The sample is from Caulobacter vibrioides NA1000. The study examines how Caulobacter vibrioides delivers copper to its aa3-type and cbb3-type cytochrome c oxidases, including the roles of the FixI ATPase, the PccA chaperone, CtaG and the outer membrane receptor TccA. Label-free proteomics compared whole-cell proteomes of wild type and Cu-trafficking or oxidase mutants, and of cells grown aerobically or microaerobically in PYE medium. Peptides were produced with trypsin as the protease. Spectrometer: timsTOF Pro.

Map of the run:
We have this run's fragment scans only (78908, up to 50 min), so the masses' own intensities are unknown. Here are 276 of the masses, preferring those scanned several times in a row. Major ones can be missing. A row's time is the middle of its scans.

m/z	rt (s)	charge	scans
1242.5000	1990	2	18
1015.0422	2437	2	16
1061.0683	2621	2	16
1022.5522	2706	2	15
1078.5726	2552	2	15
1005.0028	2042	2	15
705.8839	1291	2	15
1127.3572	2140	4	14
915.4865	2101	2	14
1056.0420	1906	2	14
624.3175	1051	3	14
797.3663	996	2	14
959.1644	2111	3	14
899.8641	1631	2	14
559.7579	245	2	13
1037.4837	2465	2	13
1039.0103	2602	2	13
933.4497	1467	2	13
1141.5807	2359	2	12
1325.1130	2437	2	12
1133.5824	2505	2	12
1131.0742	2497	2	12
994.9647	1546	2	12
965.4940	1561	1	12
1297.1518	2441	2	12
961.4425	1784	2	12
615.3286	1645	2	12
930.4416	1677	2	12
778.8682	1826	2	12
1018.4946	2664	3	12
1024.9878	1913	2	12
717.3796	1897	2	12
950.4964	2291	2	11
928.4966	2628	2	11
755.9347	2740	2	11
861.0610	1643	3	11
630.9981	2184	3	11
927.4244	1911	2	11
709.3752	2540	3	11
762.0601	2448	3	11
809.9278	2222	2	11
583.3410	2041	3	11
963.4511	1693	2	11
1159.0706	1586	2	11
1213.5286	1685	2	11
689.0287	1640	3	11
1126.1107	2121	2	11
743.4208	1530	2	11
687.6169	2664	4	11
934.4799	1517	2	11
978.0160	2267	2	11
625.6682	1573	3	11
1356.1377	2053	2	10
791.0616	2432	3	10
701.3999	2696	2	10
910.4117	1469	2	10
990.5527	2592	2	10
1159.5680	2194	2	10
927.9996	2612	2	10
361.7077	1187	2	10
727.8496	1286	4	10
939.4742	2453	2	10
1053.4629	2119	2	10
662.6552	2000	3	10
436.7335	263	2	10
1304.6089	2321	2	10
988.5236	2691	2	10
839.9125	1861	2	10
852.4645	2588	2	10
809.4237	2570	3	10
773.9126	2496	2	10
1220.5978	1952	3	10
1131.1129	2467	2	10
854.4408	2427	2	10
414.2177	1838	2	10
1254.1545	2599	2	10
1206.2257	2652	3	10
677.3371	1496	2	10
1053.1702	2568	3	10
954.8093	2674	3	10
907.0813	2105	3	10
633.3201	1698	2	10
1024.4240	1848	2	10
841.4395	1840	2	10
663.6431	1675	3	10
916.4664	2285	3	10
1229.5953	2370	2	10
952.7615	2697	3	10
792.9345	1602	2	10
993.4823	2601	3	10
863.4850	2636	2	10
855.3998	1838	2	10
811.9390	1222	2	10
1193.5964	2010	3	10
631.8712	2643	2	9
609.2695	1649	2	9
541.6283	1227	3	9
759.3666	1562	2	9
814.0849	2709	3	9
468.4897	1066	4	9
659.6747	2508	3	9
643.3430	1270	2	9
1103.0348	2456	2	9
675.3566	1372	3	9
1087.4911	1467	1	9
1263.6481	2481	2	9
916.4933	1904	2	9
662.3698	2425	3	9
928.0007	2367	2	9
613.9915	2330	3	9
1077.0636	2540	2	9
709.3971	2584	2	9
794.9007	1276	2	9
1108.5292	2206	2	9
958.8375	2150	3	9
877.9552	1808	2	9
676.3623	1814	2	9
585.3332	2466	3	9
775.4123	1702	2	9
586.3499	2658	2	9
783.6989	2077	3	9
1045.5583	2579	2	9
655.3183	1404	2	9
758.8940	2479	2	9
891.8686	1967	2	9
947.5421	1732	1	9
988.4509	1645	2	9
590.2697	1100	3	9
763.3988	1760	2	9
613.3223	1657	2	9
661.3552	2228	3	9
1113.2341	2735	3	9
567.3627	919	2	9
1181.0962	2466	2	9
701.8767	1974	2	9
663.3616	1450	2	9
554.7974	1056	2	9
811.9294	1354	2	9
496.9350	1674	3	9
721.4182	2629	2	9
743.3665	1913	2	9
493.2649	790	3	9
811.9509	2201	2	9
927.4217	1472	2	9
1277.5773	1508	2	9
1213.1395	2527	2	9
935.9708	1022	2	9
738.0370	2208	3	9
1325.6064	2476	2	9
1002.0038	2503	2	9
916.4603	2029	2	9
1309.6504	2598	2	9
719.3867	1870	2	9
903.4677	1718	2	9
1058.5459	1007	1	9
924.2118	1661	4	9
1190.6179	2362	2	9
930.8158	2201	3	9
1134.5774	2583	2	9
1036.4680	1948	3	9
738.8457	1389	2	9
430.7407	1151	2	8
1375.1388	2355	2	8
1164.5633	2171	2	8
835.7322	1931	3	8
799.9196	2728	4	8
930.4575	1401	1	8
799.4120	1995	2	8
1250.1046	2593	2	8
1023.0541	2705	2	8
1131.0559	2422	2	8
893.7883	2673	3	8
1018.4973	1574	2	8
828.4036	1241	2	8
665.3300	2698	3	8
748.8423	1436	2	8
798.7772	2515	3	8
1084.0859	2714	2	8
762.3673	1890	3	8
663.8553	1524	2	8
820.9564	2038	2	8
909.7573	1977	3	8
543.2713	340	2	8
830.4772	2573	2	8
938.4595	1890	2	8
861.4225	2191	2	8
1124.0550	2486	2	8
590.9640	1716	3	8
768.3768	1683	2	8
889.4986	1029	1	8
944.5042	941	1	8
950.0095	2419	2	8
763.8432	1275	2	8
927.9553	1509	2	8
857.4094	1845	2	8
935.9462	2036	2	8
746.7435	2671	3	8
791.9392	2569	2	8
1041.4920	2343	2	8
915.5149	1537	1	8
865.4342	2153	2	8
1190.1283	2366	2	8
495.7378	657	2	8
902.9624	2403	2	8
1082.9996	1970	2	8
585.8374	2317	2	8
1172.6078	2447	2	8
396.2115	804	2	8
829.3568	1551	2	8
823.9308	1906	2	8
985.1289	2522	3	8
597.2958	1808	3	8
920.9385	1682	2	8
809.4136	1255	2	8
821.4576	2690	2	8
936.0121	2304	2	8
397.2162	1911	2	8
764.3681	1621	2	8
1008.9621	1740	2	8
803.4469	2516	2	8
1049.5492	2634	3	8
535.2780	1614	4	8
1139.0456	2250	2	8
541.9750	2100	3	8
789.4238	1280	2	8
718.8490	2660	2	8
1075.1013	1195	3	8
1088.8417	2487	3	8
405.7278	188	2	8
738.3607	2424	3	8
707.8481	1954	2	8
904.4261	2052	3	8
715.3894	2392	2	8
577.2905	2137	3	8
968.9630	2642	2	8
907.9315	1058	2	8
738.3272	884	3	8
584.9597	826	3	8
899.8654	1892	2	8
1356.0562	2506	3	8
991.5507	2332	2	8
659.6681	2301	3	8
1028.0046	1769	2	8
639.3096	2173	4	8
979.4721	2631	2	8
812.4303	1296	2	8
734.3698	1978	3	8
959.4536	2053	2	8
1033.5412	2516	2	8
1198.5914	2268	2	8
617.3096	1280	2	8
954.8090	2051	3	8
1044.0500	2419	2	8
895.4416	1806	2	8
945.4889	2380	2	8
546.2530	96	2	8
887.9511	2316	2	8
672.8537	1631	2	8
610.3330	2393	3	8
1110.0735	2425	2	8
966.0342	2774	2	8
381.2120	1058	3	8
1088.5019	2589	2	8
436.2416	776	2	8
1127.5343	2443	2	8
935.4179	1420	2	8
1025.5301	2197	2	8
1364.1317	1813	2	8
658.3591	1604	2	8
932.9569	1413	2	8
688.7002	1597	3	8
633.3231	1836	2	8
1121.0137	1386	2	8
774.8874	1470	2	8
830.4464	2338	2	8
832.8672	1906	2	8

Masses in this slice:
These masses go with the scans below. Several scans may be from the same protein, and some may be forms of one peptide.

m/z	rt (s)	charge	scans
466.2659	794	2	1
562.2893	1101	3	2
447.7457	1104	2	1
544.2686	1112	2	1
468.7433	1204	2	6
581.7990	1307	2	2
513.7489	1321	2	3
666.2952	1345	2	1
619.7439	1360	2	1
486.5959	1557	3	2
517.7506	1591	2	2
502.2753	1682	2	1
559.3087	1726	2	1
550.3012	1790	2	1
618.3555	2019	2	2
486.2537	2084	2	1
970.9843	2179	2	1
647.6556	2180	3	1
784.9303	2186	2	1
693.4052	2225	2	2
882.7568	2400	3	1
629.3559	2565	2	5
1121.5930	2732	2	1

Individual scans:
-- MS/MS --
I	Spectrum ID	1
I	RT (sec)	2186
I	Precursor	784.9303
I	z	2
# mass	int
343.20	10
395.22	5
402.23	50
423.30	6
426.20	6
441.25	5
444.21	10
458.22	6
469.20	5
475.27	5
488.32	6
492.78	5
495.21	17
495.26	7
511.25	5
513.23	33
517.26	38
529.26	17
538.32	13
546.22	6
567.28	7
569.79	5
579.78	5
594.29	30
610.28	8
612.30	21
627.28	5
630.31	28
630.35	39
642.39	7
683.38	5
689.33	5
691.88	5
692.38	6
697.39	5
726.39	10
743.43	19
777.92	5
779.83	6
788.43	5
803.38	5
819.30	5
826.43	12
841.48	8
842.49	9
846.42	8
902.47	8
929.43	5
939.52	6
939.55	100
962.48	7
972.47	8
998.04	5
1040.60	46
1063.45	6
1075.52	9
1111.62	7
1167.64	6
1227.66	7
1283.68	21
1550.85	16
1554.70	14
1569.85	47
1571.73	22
Putative IDs: {"VSVGDATPVIIDPASK": "99%"}
Protein: Aminopeptidase N (CCNA_02281, A0A0H3C9F4)
Explained peaks:
939.55: y(9)
402.23: y(4)
1040.60: y(10)
630.35: y(6)
517.26: y(5)
630.31: b(7)
1283.68: y(13)
612.30: b(7)-H2O
743.43: y(7)
529.26: b(6)
538.32: int PVIID
826.43: b(9)
726.39: y(7)-NH3
343.20: b(4)
842.49: y(8)
1111.62: y(11)
1167.64: b(12)
939.52: b(10)
692.38: y(14)++ iso1
458.22: b(5)
691.88: y(14)++
511.25: b(6)-H2O
683.38: y(14)-NH3++

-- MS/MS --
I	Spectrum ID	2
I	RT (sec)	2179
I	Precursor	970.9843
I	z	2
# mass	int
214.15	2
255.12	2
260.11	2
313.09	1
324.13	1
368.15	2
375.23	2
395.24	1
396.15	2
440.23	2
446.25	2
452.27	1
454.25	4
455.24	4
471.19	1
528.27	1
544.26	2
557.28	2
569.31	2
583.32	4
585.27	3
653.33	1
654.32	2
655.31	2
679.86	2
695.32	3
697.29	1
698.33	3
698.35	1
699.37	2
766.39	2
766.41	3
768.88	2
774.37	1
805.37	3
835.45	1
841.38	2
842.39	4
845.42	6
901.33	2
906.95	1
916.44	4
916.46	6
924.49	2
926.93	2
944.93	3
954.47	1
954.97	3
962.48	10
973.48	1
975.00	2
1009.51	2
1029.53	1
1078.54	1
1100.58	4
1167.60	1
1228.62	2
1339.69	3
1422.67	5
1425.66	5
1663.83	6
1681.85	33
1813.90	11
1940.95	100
Putative IDs: {"GAMPVEQQALAFDHADLK": "99%"}
Protein: Aminopeptidase N (CCNA_02281, A0A0H3C9F4)
Explained peaks:
1940.95: p
1681.85: y(15)
962.48: p-NH3++
916.46: y(8)
1663.83: y(15)-H2O
845.42: y(7)
583.32: y(5)
1100.58: y(10)
585.27: b(6)
695.32: b(7)-H2O
1339.69: y(12)-NH3
841.38: b(8)
375.23: y(3)
1228.62: y(11)
446.25: y(4)
260.11: b(3)
1029.53: y(9)
653.33: int PVEQQA
906.95: y(16)++
324.13: int DHA
1078.54: b(11)-H2O
698.35: y(6)

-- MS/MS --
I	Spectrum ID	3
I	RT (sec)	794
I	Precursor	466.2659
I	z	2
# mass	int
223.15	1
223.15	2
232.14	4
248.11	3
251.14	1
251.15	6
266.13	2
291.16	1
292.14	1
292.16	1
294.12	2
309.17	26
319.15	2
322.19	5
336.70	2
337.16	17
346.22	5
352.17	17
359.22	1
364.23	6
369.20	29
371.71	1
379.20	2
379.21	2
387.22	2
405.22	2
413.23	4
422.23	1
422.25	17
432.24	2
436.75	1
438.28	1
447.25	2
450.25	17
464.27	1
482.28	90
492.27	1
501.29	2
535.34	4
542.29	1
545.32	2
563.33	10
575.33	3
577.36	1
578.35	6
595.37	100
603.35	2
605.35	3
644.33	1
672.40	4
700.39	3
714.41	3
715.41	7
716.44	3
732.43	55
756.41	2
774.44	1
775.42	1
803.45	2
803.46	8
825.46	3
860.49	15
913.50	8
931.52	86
Putative IDs: {"AGAHLLHGR": "99%"}
Protein: Glutathione reductase (CCNA_02387, A0A0H3C9N8)
Explained peaks:
595.37: y(5)
482.28: y(4)
931.52: p
732.43: y(6)
369.20: y(3)
309.17: a(4)
352.17: y(3)-NH3
450.25: b(5)
337.16: b(4)
422.25: a(5)
860.49: y(8)
563.33: b(6)
803.46: y(7)
715.41: y(6)-NH3
251.15: int HL
364.23: int HLL
578.35: y(5)-NH3
322.19: int AHL
672.40: a(7)
232.14: y(2)
700.39: b(7)
432.24: b(5)-H2O
545.32: b(6)-H2O
379.20: b(8)++
319.15: b(4)-H2O
223.15: int HL-CO
266.13: int GAH
501.29: int HLLH
464.27: y(4)-H2O
422.23: y(8)-NH3++

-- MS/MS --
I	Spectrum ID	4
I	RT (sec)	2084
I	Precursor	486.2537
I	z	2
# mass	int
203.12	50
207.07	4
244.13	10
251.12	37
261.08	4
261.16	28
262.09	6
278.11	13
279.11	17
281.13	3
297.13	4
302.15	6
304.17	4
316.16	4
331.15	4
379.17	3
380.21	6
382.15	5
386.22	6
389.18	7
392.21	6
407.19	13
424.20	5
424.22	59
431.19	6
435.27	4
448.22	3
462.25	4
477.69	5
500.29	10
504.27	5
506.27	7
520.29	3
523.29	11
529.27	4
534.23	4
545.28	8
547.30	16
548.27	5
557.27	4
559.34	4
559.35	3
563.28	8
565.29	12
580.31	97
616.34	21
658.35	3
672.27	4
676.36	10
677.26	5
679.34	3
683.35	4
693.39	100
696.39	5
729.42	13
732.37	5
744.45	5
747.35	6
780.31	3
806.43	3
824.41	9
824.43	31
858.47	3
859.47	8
Putative IDs: {"FMLGVYNK": "99%"}
Protein: Uncharacterized protein CC_3663 (CC_3663, Q9A2A3)
Explained peaks:
693.39: y(6)
580.31: y(5)
424.22: y(3)
251.12: a(2)
824.43: y(7)
261.16: y(2)
279.11: b(2)
278.11: int YN
407.19: y(3)-NH3
523.29: y(4)
244.13: y(2)-NH3
676.36: y(6)-NH3
563.28: y(5)-NH3
302.15: int MLG
392.21: b(3)

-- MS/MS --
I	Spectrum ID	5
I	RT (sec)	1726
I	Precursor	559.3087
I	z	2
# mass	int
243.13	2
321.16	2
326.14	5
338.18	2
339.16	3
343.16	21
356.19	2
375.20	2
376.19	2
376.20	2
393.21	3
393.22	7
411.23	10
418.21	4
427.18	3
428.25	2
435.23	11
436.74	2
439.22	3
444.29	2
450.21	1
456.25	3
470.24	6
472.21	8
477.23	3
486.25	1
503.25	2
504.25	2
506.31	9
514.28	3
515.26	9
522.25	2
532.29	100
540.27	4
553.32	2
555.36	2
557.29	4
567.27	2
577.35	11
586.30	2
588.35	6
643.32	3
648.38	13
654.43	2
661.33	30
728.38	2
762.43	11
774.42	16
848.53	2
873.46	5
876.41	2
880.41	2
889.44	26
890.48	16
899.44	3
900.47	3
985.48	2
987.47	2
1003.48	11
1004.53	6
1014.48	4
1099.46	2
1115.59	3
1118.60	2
Putative IDs: {"INQNAALFAR": "99%"}
Protein: Peptidyl-dipeptidase DCP (CCNA_03816, A0A0H3CG38)
Explained peaks:
890.48: y(8)
648.38: y(6)
762.43: y(7)
577.35: y(5)
506.31: y(4)
393.22: y(3)
470.24: b(4)
1004.53: y(9)
873.46: y(8)-NH3
356.19: b(3)
338.18: b(3)-H2O
376.20: y(3)-NH3
Looks chimeric with: LNDLEPPYR/2 at m/z 558.79, with b(3) 343.16, y(3) 435.23, b(4) 456.25, y(4) 532.29, y(5) 661.33, y(6) 774.42, y(7) 889.44, y(8) 1003.48

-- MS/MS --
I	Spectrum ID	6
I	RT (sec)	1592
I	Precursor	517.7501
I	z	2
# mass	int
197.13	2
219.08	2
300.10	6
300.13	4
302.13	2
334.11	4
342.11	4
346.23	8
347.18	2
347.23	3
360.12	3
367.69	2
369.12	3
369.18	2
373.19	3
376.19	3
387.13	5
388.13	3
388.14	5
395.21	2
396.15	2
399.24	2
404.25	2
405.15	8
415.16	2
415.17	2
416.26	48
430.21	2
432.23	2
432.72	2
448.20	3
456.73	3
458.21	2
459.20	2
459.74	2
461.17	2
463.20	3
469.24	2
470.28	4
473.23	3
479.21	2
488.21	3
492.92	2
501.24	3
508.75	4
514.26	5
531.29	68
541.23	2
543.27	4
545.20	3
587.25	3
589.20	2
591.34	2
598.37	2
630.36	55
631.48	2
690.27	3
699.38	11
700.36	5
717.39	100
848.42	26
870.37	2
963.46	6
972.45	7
Putative IDs: {"ADMSVDAGLR": "99%"}
Protein: Uncharacterized protein CC_3663 (CC_3663, Q9A2A3)
Explained peaks:
717.39: y(7)
531.29: y(5)
630.36: y(6)
416.26: y(4)
848.42: y(8)
699.38: y(7)-H2O
405.15: b(4)
963.46: y(9)
300.10: b(3)-H2O
387.13: b(4)-H2O
514.26: y(5)-NH3
700.36: y(7)-NH3
508.75: p-H2O++
334.11: int DMS
690.27: b(7)
473.23: y(9)-H2O++
399.24: y(4)-NH3
302.13: int SVD
219.08: int MS

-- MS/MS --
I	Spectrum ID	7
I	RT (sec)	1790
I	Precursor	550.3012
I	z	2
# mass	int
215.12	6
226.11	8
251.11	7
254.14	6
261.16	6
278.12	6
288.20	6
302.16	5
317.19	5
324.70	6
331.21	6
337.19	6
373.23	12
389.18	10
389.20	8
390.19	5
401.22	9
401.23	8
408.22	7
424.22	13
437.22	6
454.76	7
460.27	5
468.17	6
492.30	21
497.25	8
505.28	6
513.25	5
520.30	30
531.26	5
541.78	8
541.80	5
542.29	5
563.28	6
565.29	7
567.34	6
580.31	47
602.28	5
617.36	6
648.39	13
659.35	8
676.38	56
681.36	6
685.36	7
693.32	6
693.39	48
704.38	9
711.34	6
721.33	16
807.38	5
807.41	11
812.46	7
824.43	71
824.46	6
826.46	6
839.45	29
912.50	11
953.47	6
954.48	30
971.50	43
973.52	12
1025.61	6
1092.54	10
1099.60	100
Compared with scan 4, this peptide measures about 128.10 Da heavier. The peaks in common include that scan's y(3), y(5), y(6) and y(7). Shifted by that mass: that scan's b(3) to 520.30 (b(4) here).
Putative IDs: {"KFMLGVYNK": "99%"}
Protein: Uncharacterized protein CC_3663 (CC_3663, Q9A2A3)
Explained peaks:
1099.60: p
824.43: y(7)
676.38: b(6)
693.39: y(6)
580.31: y(5)
971.50: y(8)
520.30: b(4)
954.48: y(8)-NH3
839.45: b(7)
492.30: a(4)
424.22: y(3)
648.39: a(6)
807.41: y(7)-NH3
389.20: b(3)-H2O
659.35: b(6)-NH3
563.28: y(5)-NH3
505.28: y(4)-H2O
953.47: b(8)
542.29: p-NH3++ iso1
390.19: b(3)-NH3
541.80: p-NH3++
302.16: int MLG

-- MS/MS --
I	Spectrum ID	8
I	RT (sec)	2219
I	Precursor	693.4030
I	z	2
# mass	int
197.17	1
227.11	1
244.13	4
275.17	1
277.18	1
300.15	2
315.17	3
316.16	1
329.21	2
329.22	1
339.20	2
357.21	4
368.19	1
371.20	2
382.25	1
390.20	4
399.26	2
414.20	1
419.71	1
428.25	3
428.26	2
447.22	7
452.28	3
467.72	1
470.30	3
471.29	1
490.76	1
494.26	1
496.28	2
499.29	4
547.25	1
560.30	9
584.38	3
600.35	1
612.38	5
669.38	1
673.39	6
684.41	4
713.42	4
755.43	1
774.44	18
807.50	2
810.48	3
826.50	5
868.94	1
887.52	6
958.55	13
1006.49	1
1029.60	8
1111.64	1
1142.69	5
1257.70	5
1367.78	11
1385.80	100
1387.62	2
Putative IDs: {"KDLAAITLLGDAGK": "99%"}
Protein: Glycerol-3-phosphate acyltransferase (plsY, B8GZK4)
Explained peaks:
1385.80: p
774.44: y(8)
958.55: y(10)
560.30: y(6)
1029.60: y(11)
447.22: y(5)
887.52: y(9)
673.39: y(7)
1142.69: y(12)
612.38: b(6)
1257.70: y(13)
826.50: b(8)
390.20: y(4)
713.42: b(7)
499.29: b(5)
357.21: b(3)
244.13: b(2)
584.38: a(6)
470.30: b(9)++
428.25: b(4)
339.20: b(3)-H2O
300.15: int DLA
471.29: a(5)
227.11: b(2)-NH3
275.17: y(3)
1111.64: b(11)
329.22: a(3)

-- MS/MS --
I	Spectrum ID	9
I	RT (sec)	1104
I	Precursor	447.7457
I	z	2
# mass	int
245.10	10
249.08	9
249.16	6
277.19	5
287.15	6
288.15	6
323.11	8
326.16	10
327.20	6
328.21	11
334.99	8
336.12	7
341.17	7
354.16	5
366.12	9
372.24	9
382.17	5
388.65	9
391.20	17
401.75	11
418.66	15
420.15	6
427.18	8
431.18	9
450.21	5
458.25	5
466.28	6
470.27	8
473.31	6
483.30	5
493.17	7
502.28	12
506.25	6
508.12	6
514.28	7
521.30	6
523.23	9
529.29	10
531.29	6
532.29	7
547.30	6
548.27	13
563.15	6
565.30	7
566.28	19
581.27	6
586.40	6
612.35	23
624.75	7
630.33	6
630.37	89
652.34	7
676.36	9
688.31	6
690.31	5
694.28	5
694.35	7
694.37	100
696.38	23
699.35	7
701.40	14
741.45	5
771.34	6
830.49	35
Putative IDs: {"SIFRPM(+15.99)K": "90%"}
Protein: Glutathione reductase (CCNA_02387, A0A0H3C9N8)
Explained peaks:
694.37: y(5)
630.37: y(5)-CH4SO
391.20: y(3)
529.29: y(4)-H2O
327.20: y(3)-CH4SO
547.30: y(4)
483.30: y(4)-CH4SO

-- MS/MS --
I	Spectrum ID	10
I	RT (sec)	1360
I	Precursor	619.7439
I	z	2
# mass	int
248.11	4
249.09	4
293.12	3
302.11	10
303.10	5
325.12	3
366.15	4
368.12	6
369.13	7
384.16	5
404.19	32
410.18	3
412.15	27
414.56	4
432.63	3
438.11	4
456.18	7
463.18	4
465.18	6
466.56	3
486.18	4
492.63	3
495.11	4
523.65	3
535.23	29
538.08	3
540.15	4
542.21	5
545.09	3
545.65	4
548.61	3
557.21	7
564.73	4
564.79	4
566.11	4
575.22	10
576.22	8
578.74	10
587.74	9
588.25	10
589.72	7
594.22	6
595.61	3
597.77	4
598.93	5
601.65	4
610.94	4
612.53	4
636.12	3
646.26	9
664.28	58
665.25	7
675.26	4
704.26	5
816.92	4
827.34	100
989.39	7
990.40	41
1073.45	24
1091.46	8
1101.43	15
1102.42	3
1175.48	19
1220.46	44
Putative IDs: {"M(+15.99)TYYEMGGDR": "99%"}
Protein: Uncharacterized protein CC_3663 (CC_3663, Q9A2A3)
Explained peaks:
827.34: y(7)
664.28: y(6)
990.40: y(8)
404.19: y(4)
535.23: y(5)
412.15: b(3)
1073.45: y(9)-H2O
575.22: b(4)
588.25: p-CH4SO++ iso1
646.26: y(6)-H2O
587.74: p-CH4SO++
1091.46: y(9)
557.21: b(4)-H2O
704.26: b(5)
384.16: a(3)
249.09: b(2)
293.12: int YE

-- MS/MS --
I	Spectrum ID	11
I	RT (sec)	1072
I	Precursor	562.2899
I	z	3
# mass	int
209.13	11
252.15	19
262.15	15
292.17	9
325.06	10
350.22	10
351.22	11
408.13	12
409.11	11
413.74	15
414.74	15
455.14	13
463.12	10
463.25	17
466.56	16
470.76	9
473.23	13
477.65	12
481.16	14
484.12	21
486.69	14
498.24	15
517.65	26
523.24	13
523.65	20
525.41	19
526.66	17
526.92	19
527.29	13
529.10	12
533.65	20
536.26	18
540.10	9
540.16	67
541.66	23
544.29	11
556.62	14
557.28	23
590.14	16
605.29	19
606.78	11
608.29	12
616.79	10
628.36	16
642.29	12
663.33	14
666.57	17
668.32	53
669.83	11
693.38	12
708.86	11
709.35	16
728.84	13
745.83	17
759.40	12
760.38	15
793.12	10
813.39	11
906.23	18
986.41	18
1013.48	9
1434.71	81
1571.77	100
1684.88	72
Putative IDs: {"IHVANHSLAHDEVSR": "99%"}
Protein: Conserved hypothetical membrane protein (CCNA_02669, A0A0H3CCQ0)
Explained peaks:
1571.77: y(14)
1434.71: y(13)
668.32: y(12)++
605.29: y(5)
463.25: b(9)-H2O++
709.35: y(13)-NH3++
498.24: y(9)-H2O++
262.15: y(2)
556.62: p-NH3+++
759.40: b(7)
813.39: y(7)
708.86: y(13)-H2O++
350.22: b(3)

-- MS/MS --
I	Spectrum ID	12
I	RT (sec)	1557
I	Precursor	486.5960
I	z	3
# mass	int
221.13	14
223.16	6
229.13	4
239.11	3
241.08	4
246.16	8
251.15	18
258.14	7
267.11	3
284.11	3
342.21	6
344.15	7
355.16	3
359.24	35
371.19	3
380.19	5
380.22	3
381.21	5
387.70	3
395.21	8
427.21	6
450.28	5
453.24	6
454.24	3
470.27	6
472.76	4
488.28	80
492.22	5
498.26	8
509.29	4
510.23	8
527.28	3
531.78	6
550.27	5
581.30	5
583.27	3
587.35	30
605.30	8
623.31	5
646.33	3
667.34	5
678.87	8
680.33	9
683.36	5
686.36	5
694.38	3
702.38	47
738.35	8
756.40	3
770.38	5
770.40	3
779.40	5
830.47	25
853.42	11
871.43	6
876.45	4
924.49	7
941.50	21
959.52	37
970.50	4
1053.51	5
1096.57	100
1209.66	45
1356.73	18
Putative IDs: {"TFLHEKDVEIAR": "99%"}
Protein: Glutathione reductase (CCNA_02387, A0A0H3C9N8)
Explained peaks:
1096.57: y(9)
488.28: y(4)
702.38: y(6)
1209.66: y(10)
959.52: y(8)
359.24: y(3)
587.35: y(5)
830.47: y(7)
941.50: y(8)-H2O
251.15: int LH
1356.73: y(11)
221.13: a(2)
853.42: b(7)-H2O
510.23: int HEKD
246.16: y(2)
678.87: y(11)++
344.15: int DVE
470.27: y(4)-H2O
871.43: b(7)
427.21: b(7)-H2O++
223.16: int LH-CO
342.21: y(3)-NH3
550.27: b(9)++
380.19: int LHE
970.50: b(8)
229.13: y(2)-NH3
756.40: b(6)
267.11: int HE

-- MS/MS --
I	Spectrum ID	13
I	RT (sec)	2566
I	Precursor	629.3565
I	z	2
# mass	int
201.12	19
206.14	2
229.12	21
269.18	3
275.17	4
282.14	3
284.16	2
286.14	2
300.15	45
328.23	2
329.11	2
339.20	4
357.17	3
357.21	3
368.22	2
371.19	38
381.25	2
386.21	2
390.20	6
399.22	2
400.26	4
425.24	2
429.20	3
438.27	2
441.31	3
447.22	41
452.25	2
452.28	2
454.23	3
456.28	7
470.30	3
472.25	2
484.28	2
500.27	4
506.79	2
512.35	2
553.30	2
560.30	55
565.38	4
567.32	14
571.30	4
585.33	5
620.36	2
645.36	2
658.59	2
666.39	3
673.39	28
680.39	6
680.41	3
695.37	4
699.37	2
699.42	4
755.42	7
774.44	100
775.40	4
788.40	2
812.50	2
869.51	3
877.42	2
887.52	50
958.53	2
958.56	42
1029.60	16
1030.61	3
Compared with scan 8, this peptide measures about 128.09 Da lighter. The peaks in common include that scan's y(4), y(5), y(6), y(7), y(8), y(9), y(10) and y(11). Moved by the same mass: that scan's b(3) to 229.12 (b(2) here), b(4) to 300.15 (b(3) here), b(5) to 371.19 (b(4) here), b(6) to 484.28 (b(5) here), b(7) to 585.33 (b(6) here).
Putative IDs: {"DLAAITLLGDAGK": "99%"}
Protein: Glycerol-3-phosphate acyltransferase (plsY, B8GZK4)
Explained peaks:
774.44: y(8)
560.30: y(6)
887.52: y(9)
300.15: b(3)
958.56: y(10)
447.22: y(5)
371.19: b(4)
673.39: y(7)
229.12: b(2)
201.12: a(2)
1029.60: y(11)
567.32: b(6)-H2O
456.28: a(5)
390.20: y(4)
680.39: b(7)-H2O
585.33: b(6)
275.17: y(3)
357.17: int LGDA
869.51: y(9)-H2O
429.20: y(5)-H2O
282.14: b(3)-H2O
441.31: int ITLL
620.36: p-H2O++
484.28: b(5)
399.22: int LLGD
506.79: y(11)-NH3++
286.14: int LGD

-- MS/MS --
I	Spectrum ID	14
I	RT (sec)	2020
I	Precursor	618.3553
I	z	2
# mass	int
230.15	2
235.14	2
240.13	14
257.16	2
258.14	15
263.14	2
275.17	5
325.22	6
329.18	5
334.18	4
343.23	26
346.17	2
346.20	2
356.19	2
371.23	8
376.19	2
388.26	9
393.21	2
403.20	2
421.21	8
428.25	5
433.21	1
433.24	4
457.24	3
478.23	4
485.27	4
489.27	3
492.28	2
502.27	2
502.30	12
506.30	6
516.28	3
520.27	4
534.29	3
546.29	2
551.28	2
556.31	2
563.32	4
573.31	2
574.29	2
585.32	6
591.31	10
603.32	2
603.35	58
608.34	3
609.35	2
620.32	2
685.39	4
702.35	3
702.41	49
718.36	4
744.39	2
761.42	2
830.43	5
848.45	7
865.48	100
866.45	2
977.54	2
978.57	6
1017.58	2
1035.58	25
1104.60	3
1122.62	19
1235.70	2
Putative IDs: {"LSGIYVTNLQK": "99%"}
Protein: Glutathione reductase (CCNA_02387, A0A0H3C9N8)
Explained peaks:
865.48: y(7)
603.35: y(5)
702.41: y(6)
343.23: a(4)
1035.58: y(9)
1122.62: y(10)
258.14: b(3)
240.13: b(3)-H2O
502.30: y(4)
388.26: y(3)
371.23: b(4)
421.21: int SGIY
848.45: b(8)
506.30: a(5)
978.57: y(8)
275.17: y(2)
830.43: b(8)-H2O
428.25: int VTNL
329.18: int TNL
334.18: int GIY
478.23: int YVTN
433.24: y(7)++
685.39: y(6)-NH3
485.27: y(4)-NH3
1104.60: y(10)-H2O
534.29: b(5)
457.24: int TNLQ
516.28: b(5)-H2O
263.14: int YV
235.14: int YV-CO
1017.58: y(9)-H2O
257.16: y(2)-H2O
1235.70: p
230.15: a(3)
356.19: int NLQ
609.35: p-H2O++

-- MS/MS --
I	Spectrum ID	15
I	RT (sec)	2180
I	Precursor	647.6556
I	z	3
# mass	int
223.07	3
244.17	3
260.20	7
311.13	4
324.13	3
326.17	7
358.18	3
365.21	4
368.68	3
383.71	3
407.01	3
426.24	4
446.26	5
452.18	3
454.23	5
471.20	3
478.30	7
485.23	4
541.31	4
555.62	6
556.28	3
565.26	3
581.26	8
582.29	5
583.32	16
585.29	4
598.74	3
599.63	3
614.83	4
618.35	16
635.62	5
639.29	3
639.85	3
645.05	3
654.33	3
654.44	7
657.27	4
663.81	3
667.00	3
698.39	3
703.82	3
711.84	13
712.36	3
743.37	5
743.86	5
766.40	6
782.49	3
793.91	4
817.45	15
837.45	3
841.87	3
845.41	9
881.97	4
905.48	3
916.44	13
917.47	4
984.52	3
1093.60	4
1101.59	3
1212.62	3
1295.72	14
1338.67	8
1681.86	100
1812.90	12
The same neutral mass as scan 2, at another charge and at about the same time. The peaks in common include scan 2's y(4), y(5), y(7) and y(15).
Putative IDs: {"GAMPVEQQALAFDHADLK": "99%"}
Protein: Aminopeptidase N (CCNA_02281, A0A0H3C9F4)
Explained peaks:
1681.86: y(15)
583.32: y(5)
1812.90: y(16)
845.41: y(7)
1338.67: y(12)-H2O
260.20: y(2)
446.26: y(4)
743.37: y(13)++
582.29: int PVEQQ
614.83: y(11)++
485.23: int VEQQ
471.20: int AFDH

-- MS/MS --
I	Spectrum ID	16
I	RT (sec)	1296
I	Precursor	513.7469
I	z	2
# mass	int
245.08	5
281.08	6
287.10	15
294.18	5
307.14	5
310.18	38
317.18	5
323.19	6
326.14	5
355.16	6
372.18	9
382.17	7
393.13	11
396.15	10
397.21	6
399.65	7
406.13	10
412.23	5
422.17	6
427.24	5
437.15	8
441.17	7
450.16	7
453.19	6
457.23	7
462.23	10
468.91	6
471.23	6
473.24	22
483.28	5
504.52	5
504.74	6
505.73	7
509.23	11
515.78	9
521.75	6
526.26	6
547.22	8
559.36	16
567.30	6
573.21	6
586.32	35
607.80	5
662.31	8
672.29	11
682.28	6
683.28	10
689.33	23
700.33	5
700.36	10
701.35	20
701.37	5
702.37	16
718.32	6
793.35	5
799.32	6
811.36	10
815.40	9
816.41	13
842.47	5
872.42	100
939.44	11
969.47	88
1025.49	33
Putative IDs: {"GPGNDIYYK": "99%"}
Protein: Aminopeptidase N (CCNA_02281, A0A0H3C9F4)
Explained peaks:
872.42: y(7)
969.47: y(8)
310.18: y(2)
586.32: y(4)
473.24: y(3)
701.35: y(5)
287.10: int GND
815.40: y(6)
441.17: b(5)
504.74: p-H2O++
326.14: b(4)

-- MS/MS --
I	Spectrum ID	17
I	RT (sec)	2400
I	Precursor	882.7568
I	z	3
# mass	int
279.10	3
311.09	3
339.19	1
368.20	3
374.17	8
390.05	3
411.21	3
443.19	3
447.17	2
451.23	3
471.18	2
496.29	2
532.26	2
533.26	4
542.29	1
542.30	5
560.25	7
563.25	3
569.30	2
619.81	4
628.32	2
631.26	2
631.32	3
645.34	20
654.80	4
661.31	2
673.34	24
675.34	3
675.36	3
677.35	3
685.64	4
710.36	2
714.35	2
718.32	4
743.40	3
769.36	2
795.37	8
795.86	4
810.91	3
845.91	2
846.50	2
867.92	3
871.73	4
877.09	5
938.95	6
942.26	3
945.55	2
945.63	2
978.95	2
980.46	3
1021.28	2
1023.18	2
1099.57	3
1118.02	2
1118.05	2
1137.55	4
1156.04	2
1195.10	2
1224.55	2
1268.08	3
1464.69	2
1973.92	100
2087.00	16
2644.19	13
Putative IDs: {"LMEWLPSTVPSDDQTSIVHGDYR": "60%"}
Protein: Phosphotransferase family protein (CCNA_00301, A0A0H3C4Z9), if the peptide is right
Explained peaks:
1973.92: y(18)
673.34: b(5)
645.34: a(5)
2087.00: y(19)
374.17: b(3)
795.37: y(14)++
560.25: b(4)
938.95: y(17)++
877.09: p-NH3+++
569.30: int PSTVPS
978.95: y(18)-NH3++
447.17: int MEW

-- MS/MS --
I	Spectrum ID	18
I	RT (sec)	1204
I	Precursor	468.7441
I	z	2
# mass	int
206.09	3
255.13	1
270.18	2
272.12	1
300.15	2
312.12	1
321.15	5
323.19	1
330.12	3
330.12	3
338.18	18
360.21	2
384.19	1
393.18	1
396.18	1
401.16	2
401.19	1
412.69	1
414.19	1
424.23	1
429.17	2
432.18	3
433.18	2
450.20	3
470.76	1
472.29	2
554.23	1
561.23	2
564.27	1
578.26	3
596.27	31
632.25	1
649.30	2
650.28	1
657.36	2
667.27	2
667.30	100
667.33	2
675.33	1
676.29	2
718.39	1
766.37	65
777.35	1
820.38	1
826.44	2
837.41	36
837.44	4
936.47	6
Putative IDs: {"VAVAEEYR": "99%"}
Protein: Glutathione reductase (CCNA_02387, A0A0H3C9N8)
Explained peaks:
667.30: y(5)
766.37: y(6)
837.41: y(7)
596.27: y(4)
338.18: y(2)
936.47: p
321.15: y(2)-NH3
578.26: y(4)-H2O
450.20: y(3)-NH3
300.15: int VAE
649.30: y(5)-H2O
270.18: b(3)
820.38: y(7)-NH3
650.28: y(5)-NH3

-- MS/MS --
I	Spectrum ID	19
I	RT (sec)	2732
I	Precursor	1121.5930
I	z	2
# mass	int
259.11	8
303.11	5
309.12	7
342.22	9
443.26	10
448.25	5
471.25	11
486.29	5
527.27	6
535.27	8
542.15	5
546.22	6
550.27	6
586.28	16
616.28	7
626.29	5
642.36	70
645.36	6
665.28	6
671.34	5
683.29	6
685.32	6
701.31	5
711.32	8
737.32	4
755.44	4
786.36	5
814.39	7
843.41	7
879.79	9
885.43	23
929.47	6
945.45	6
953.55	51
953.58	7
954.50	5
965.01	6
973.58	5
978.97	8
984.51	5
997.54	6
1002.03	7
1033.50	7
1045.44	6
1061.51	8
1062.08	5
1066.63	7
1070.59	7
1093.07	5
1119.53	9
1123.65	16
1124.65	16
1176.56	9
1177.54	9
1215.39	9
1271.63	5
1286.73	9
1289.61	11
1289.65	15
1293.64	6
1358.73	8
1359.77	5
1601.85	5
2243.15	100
Putative IDs: {"GGLSGVDDLAAYGIPTIPEAVAR": "99%"}
Protein: Phosphotransferase family protein (CCNA_00301, A0A0H3C4Z9)
Explained peaks:
642.36: y(6)
953.55: y(9)
885.43: b(10)
1124.65: y(11) iso1
586.28: b(7)
1123.65: y(11)
1289.65: b(14)
471.25: b(6)
443.26: a(6)
1119.53: b(12)
1176.56: b(13)
1286.73: y(12)
1066.63: y(10)
814.39: b(9)
683.29: b(8)-H2O
1271.63: b(14)-H2O
1093.07: y(22)++
701.31: b(8)
755.44: y(7)

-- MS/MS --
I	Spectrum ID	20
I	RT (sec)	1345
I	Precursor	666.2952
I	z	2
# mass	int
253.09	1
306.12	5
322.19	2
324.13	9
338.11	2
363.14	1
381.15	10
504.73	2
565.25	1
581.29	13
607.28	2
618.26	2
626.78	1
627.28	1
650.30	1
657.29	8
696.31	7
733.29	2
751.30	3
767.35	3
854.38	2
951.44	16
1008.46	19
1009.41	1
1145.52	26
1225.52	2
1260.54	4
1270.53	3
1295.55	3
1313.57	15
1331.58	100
Putative IDs: none found

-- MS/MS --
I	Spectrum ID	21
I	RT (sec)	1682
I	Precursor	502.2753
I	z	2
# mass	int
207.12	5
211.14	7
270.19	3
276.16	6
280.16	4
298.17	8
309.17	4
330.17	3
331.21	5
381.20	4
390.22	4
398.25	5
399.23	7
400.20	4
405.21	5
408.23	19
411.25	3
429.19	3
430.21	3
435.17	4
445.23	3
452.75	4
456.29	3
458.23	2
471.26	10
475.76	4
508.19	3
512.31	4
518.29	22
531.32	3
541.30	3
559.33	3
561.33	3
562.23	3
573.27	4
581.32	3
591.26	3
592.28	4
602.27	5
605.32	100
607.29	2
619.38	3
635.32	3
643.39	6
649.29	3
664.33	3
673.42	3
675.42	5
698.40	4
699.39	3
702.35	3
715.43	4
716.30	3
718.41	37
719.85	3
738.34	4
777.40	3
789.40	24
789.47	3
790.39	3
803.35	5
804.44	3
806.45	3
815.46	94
Putative IDs: {"TSPLSLETR": "99%"}
Protein: Aminopeptidase N (CCNA_02281, A0A0H3C9F4)
Explained peaks:
605.32: y(5)
815.46: y(7)
718.41: y(6)
518.29: y(4)
408.23: y(7)++
211.14: int PL
399.23: b(4)
405.21: y(3)
330.17: int SLE

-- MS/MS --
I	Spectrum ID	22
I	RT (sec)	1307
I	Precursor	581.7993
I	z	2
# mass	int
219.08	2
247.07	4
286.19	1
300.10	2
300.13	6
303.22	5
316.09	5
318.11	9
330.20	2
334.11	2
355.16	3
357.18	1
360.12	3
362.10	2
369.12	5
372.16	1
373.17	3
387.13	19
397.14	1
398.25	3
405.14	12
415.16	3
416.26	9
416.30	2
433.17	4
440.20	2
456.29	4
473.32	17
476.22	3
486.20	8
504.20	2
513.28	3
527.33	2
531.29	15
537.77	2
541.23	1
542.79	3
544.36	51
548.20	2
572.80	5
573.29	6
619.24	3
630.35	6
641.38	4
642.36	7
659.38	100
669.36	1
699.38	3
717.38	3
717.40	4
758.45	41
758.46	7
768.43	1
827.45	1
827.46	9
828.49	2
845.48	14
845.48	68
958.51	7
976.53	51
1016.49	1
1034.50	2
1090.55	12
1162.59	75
Compared with scan 6, the neutral mass is about 128.10 Da heavier. Recurring here: scan 6's b(4). Moved by the same mass: scan 6's y(4) to 544.36 (y(5) here), y(5) to 659.38 (y(6) here), y(6) to 758.45 (y(7) here), y(7) to 845.48 (y(8) here), y(8) to 976.53 (y(9) here).
Putative IDs: {"ADMSVDAGLRK": "99%"}
Protein: Uncharacterized protein CC_3663 (CC_3663, Q9A2A3)
Explained peaks:
659.38: y(6)
1162.59: p
845.48: y(8)
976.53: y(9)
544.36: y(5)
758.45: y(7)
387.13: b(4)-H2O
473.32: y(4)
405.14: b(4)
827.46: y(8)-H2O
318.11: b(3)
486.20: b(5)-H2O
958.51: y(9)-H2O
642.36: y(6)-NH3
573.29: p-NH3++
303.22: y(2)
572.80: p-H2O++
316.09: int DMS-H2O
456.29: y(4)-NH3
433.17: int DMSV
247.07: int DM
641.38: y(6)-H2O
476.22: a(5)
619.24: b(6)
398.25: int AGLR
373.17: int SVDA
504.20: b(5)
300.10: b(3)-H2O
537.77: y(10)-NH3++
527.33: y(5)-NH3
334.11: int DMS
219.08: int MS
330.20: y(6)++
416.30: y(3)
286.19: y(2)-NH3
1016.49: b(10)
357.18: int DAGL

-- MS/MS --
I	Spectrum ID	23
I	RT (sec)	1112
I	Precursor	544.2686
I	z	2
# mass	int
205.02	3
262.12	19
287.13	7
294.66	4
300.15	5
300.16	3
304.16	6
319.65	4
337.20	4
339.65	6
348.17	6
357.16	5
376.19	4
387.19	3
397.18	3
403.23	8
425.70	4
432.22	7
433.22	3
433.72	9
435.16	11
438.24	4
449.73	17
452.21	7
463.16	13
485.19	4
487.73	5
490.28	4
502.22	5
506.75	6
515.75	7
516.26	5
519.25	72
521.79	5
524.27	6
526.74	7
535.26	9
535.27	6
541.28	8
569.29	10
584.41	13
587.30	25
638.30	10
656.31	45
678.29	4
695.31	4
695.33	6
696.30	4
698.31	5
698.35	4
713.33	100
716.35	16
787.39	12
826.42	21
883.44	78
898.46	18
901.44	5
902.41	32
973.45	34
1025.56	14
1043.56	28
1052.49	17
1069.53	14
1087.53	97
Putative IDs: {"GFGLGHSQER": "99%"}
Protein: ADP-heptose:LPS heptosyltransferase (CCNA_03416, A0A0H3CD77)
Explained peaks:
713.33: y(6)
1087.53: p
883.44: y(8)
519.25: y(4)
656.31: b(7)
826.42: y(7)
262.12: b(3)
638.30: b(7)-H2O
569.29: b(6)
535.26: p-H2O++
541.28: a(6)
432.22: b(5)
287.13: y(2)-NH3
515.75: y(9)++
348.17: y(6)-H2O++
506.75: y(9)-H2O++
304.16: y(2)
502.22: y(4)-NH3
319.65: b(7)-H2O++
696.30: y(6)-NH3
695.31: y(6)-H2O
433.22: y(8)-H2O++
Looks chimeric with: LADAEGHFAR/2 at m/z 543.77, with y(5) 587.30, y(6) 716.35, y(7) 787.39, y(8) 902.41, y(9) 973.45

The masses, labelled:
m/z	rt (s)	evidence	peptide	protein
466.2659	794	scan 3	AGAHLLHGR	Glutathione reductase (A0A0H3C9N8)
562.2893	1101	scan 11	IHVANHSLAHDEVSR	Conserved hypothetical membrane protein (A0A0H3CCQ0)
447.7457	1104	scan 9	SIFRPM(+15.99)K	Glutathione reductase (A0A0H3C9N8)
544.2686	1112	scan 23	GFGLGHSQER	ADP-heptose:LPS heptosyltransferase (A0A0H3CD77)
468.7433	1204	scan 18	VAVAEEYR	Glutathione reductase (A0A0H3C9N8)
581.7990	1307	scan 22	ADMSVDAGLRK	CC_3663
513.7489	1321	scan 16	GPGNDIYYK	Aminopeptidase N (A0A0H3C9F4)
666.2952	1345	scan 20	unknown	-
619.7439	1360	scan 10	M(+15.99)TYYEMGGDR	CC_3663
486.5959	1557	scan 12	TFLHEKDVEIAR	Glutathione reductase (A0A0H3C9N8)
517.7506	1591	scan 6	ADMSVDAGLR	CC_3663
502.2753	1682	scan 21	TSPLSLETR	Aminopeptidase N (A0A0H3C9F4)
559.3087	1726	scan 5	INQNAALFAR	Peptidyl-dipeptidase DCP (A0A0H3CG38)
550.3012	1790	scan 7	KFMLGVYNK	CC_3663
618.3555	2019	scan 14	LSGIYVTNLQK	Glutathione reductase (A0A0H3C9N8)
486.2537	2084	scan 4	FMLGVYNK	CC_3663
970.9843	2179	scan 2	GAMPVEQQALAFDHADLK	Aminopeptidase N (A0A0H3C9F4)
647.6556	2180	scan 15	GAMPVEQQALAFDHADLK	Aminopeptidase N (A0A0H3C9F4)
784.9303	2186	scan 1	VSVGDATPVIIDPASK	Aminopeptidase N (A0A0H3C9F4)
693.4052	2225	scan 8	KDLAAITLLGDAGK	plsY
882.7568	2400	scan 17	LMEWLPSTVPSDDQTSIVHGDYR (uncertain)	Phosphotransferase family protein (A0A0H3C4Z9), if the peptide is right
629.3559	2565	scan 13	DLAAITLLGDAGK	plsY
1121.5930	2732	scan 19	GGLSGVDDLAAYGIPTIPEAVAR	Phosphotransferase family protein (A0A0H3C4Z9)

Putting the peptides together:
- Scans 1, 2, 15, 16 and 21: 4 peptides of Aminopeptidase N (CCNA_02281, A0A0H3C9F4). These scans cover residues 35-61, 412-420 and 539-554 of its 593 residues.
- Scans 3, 9, 12, 14 and 18: 5 peptides of Glutathione reductase (CCNA_02387, A0A0H3C9N8). These scans cover residues 31-38, 83-114 and 377-383 of its 466 residues.
- Scans 4, 6, 7, 10 and 22: 5 peptides of Uncharacterized protein CC_3663 (CC_3663, Q9A2A3). These scans cover residues 17-35 and 207-216 of its 250 residues.
- Scans 8 and 13: 2 peptides of Glycerol-3-phosphate acyltransferase (plsY, B8GZK4). These scans cover residues 59-72 of its 218 residues.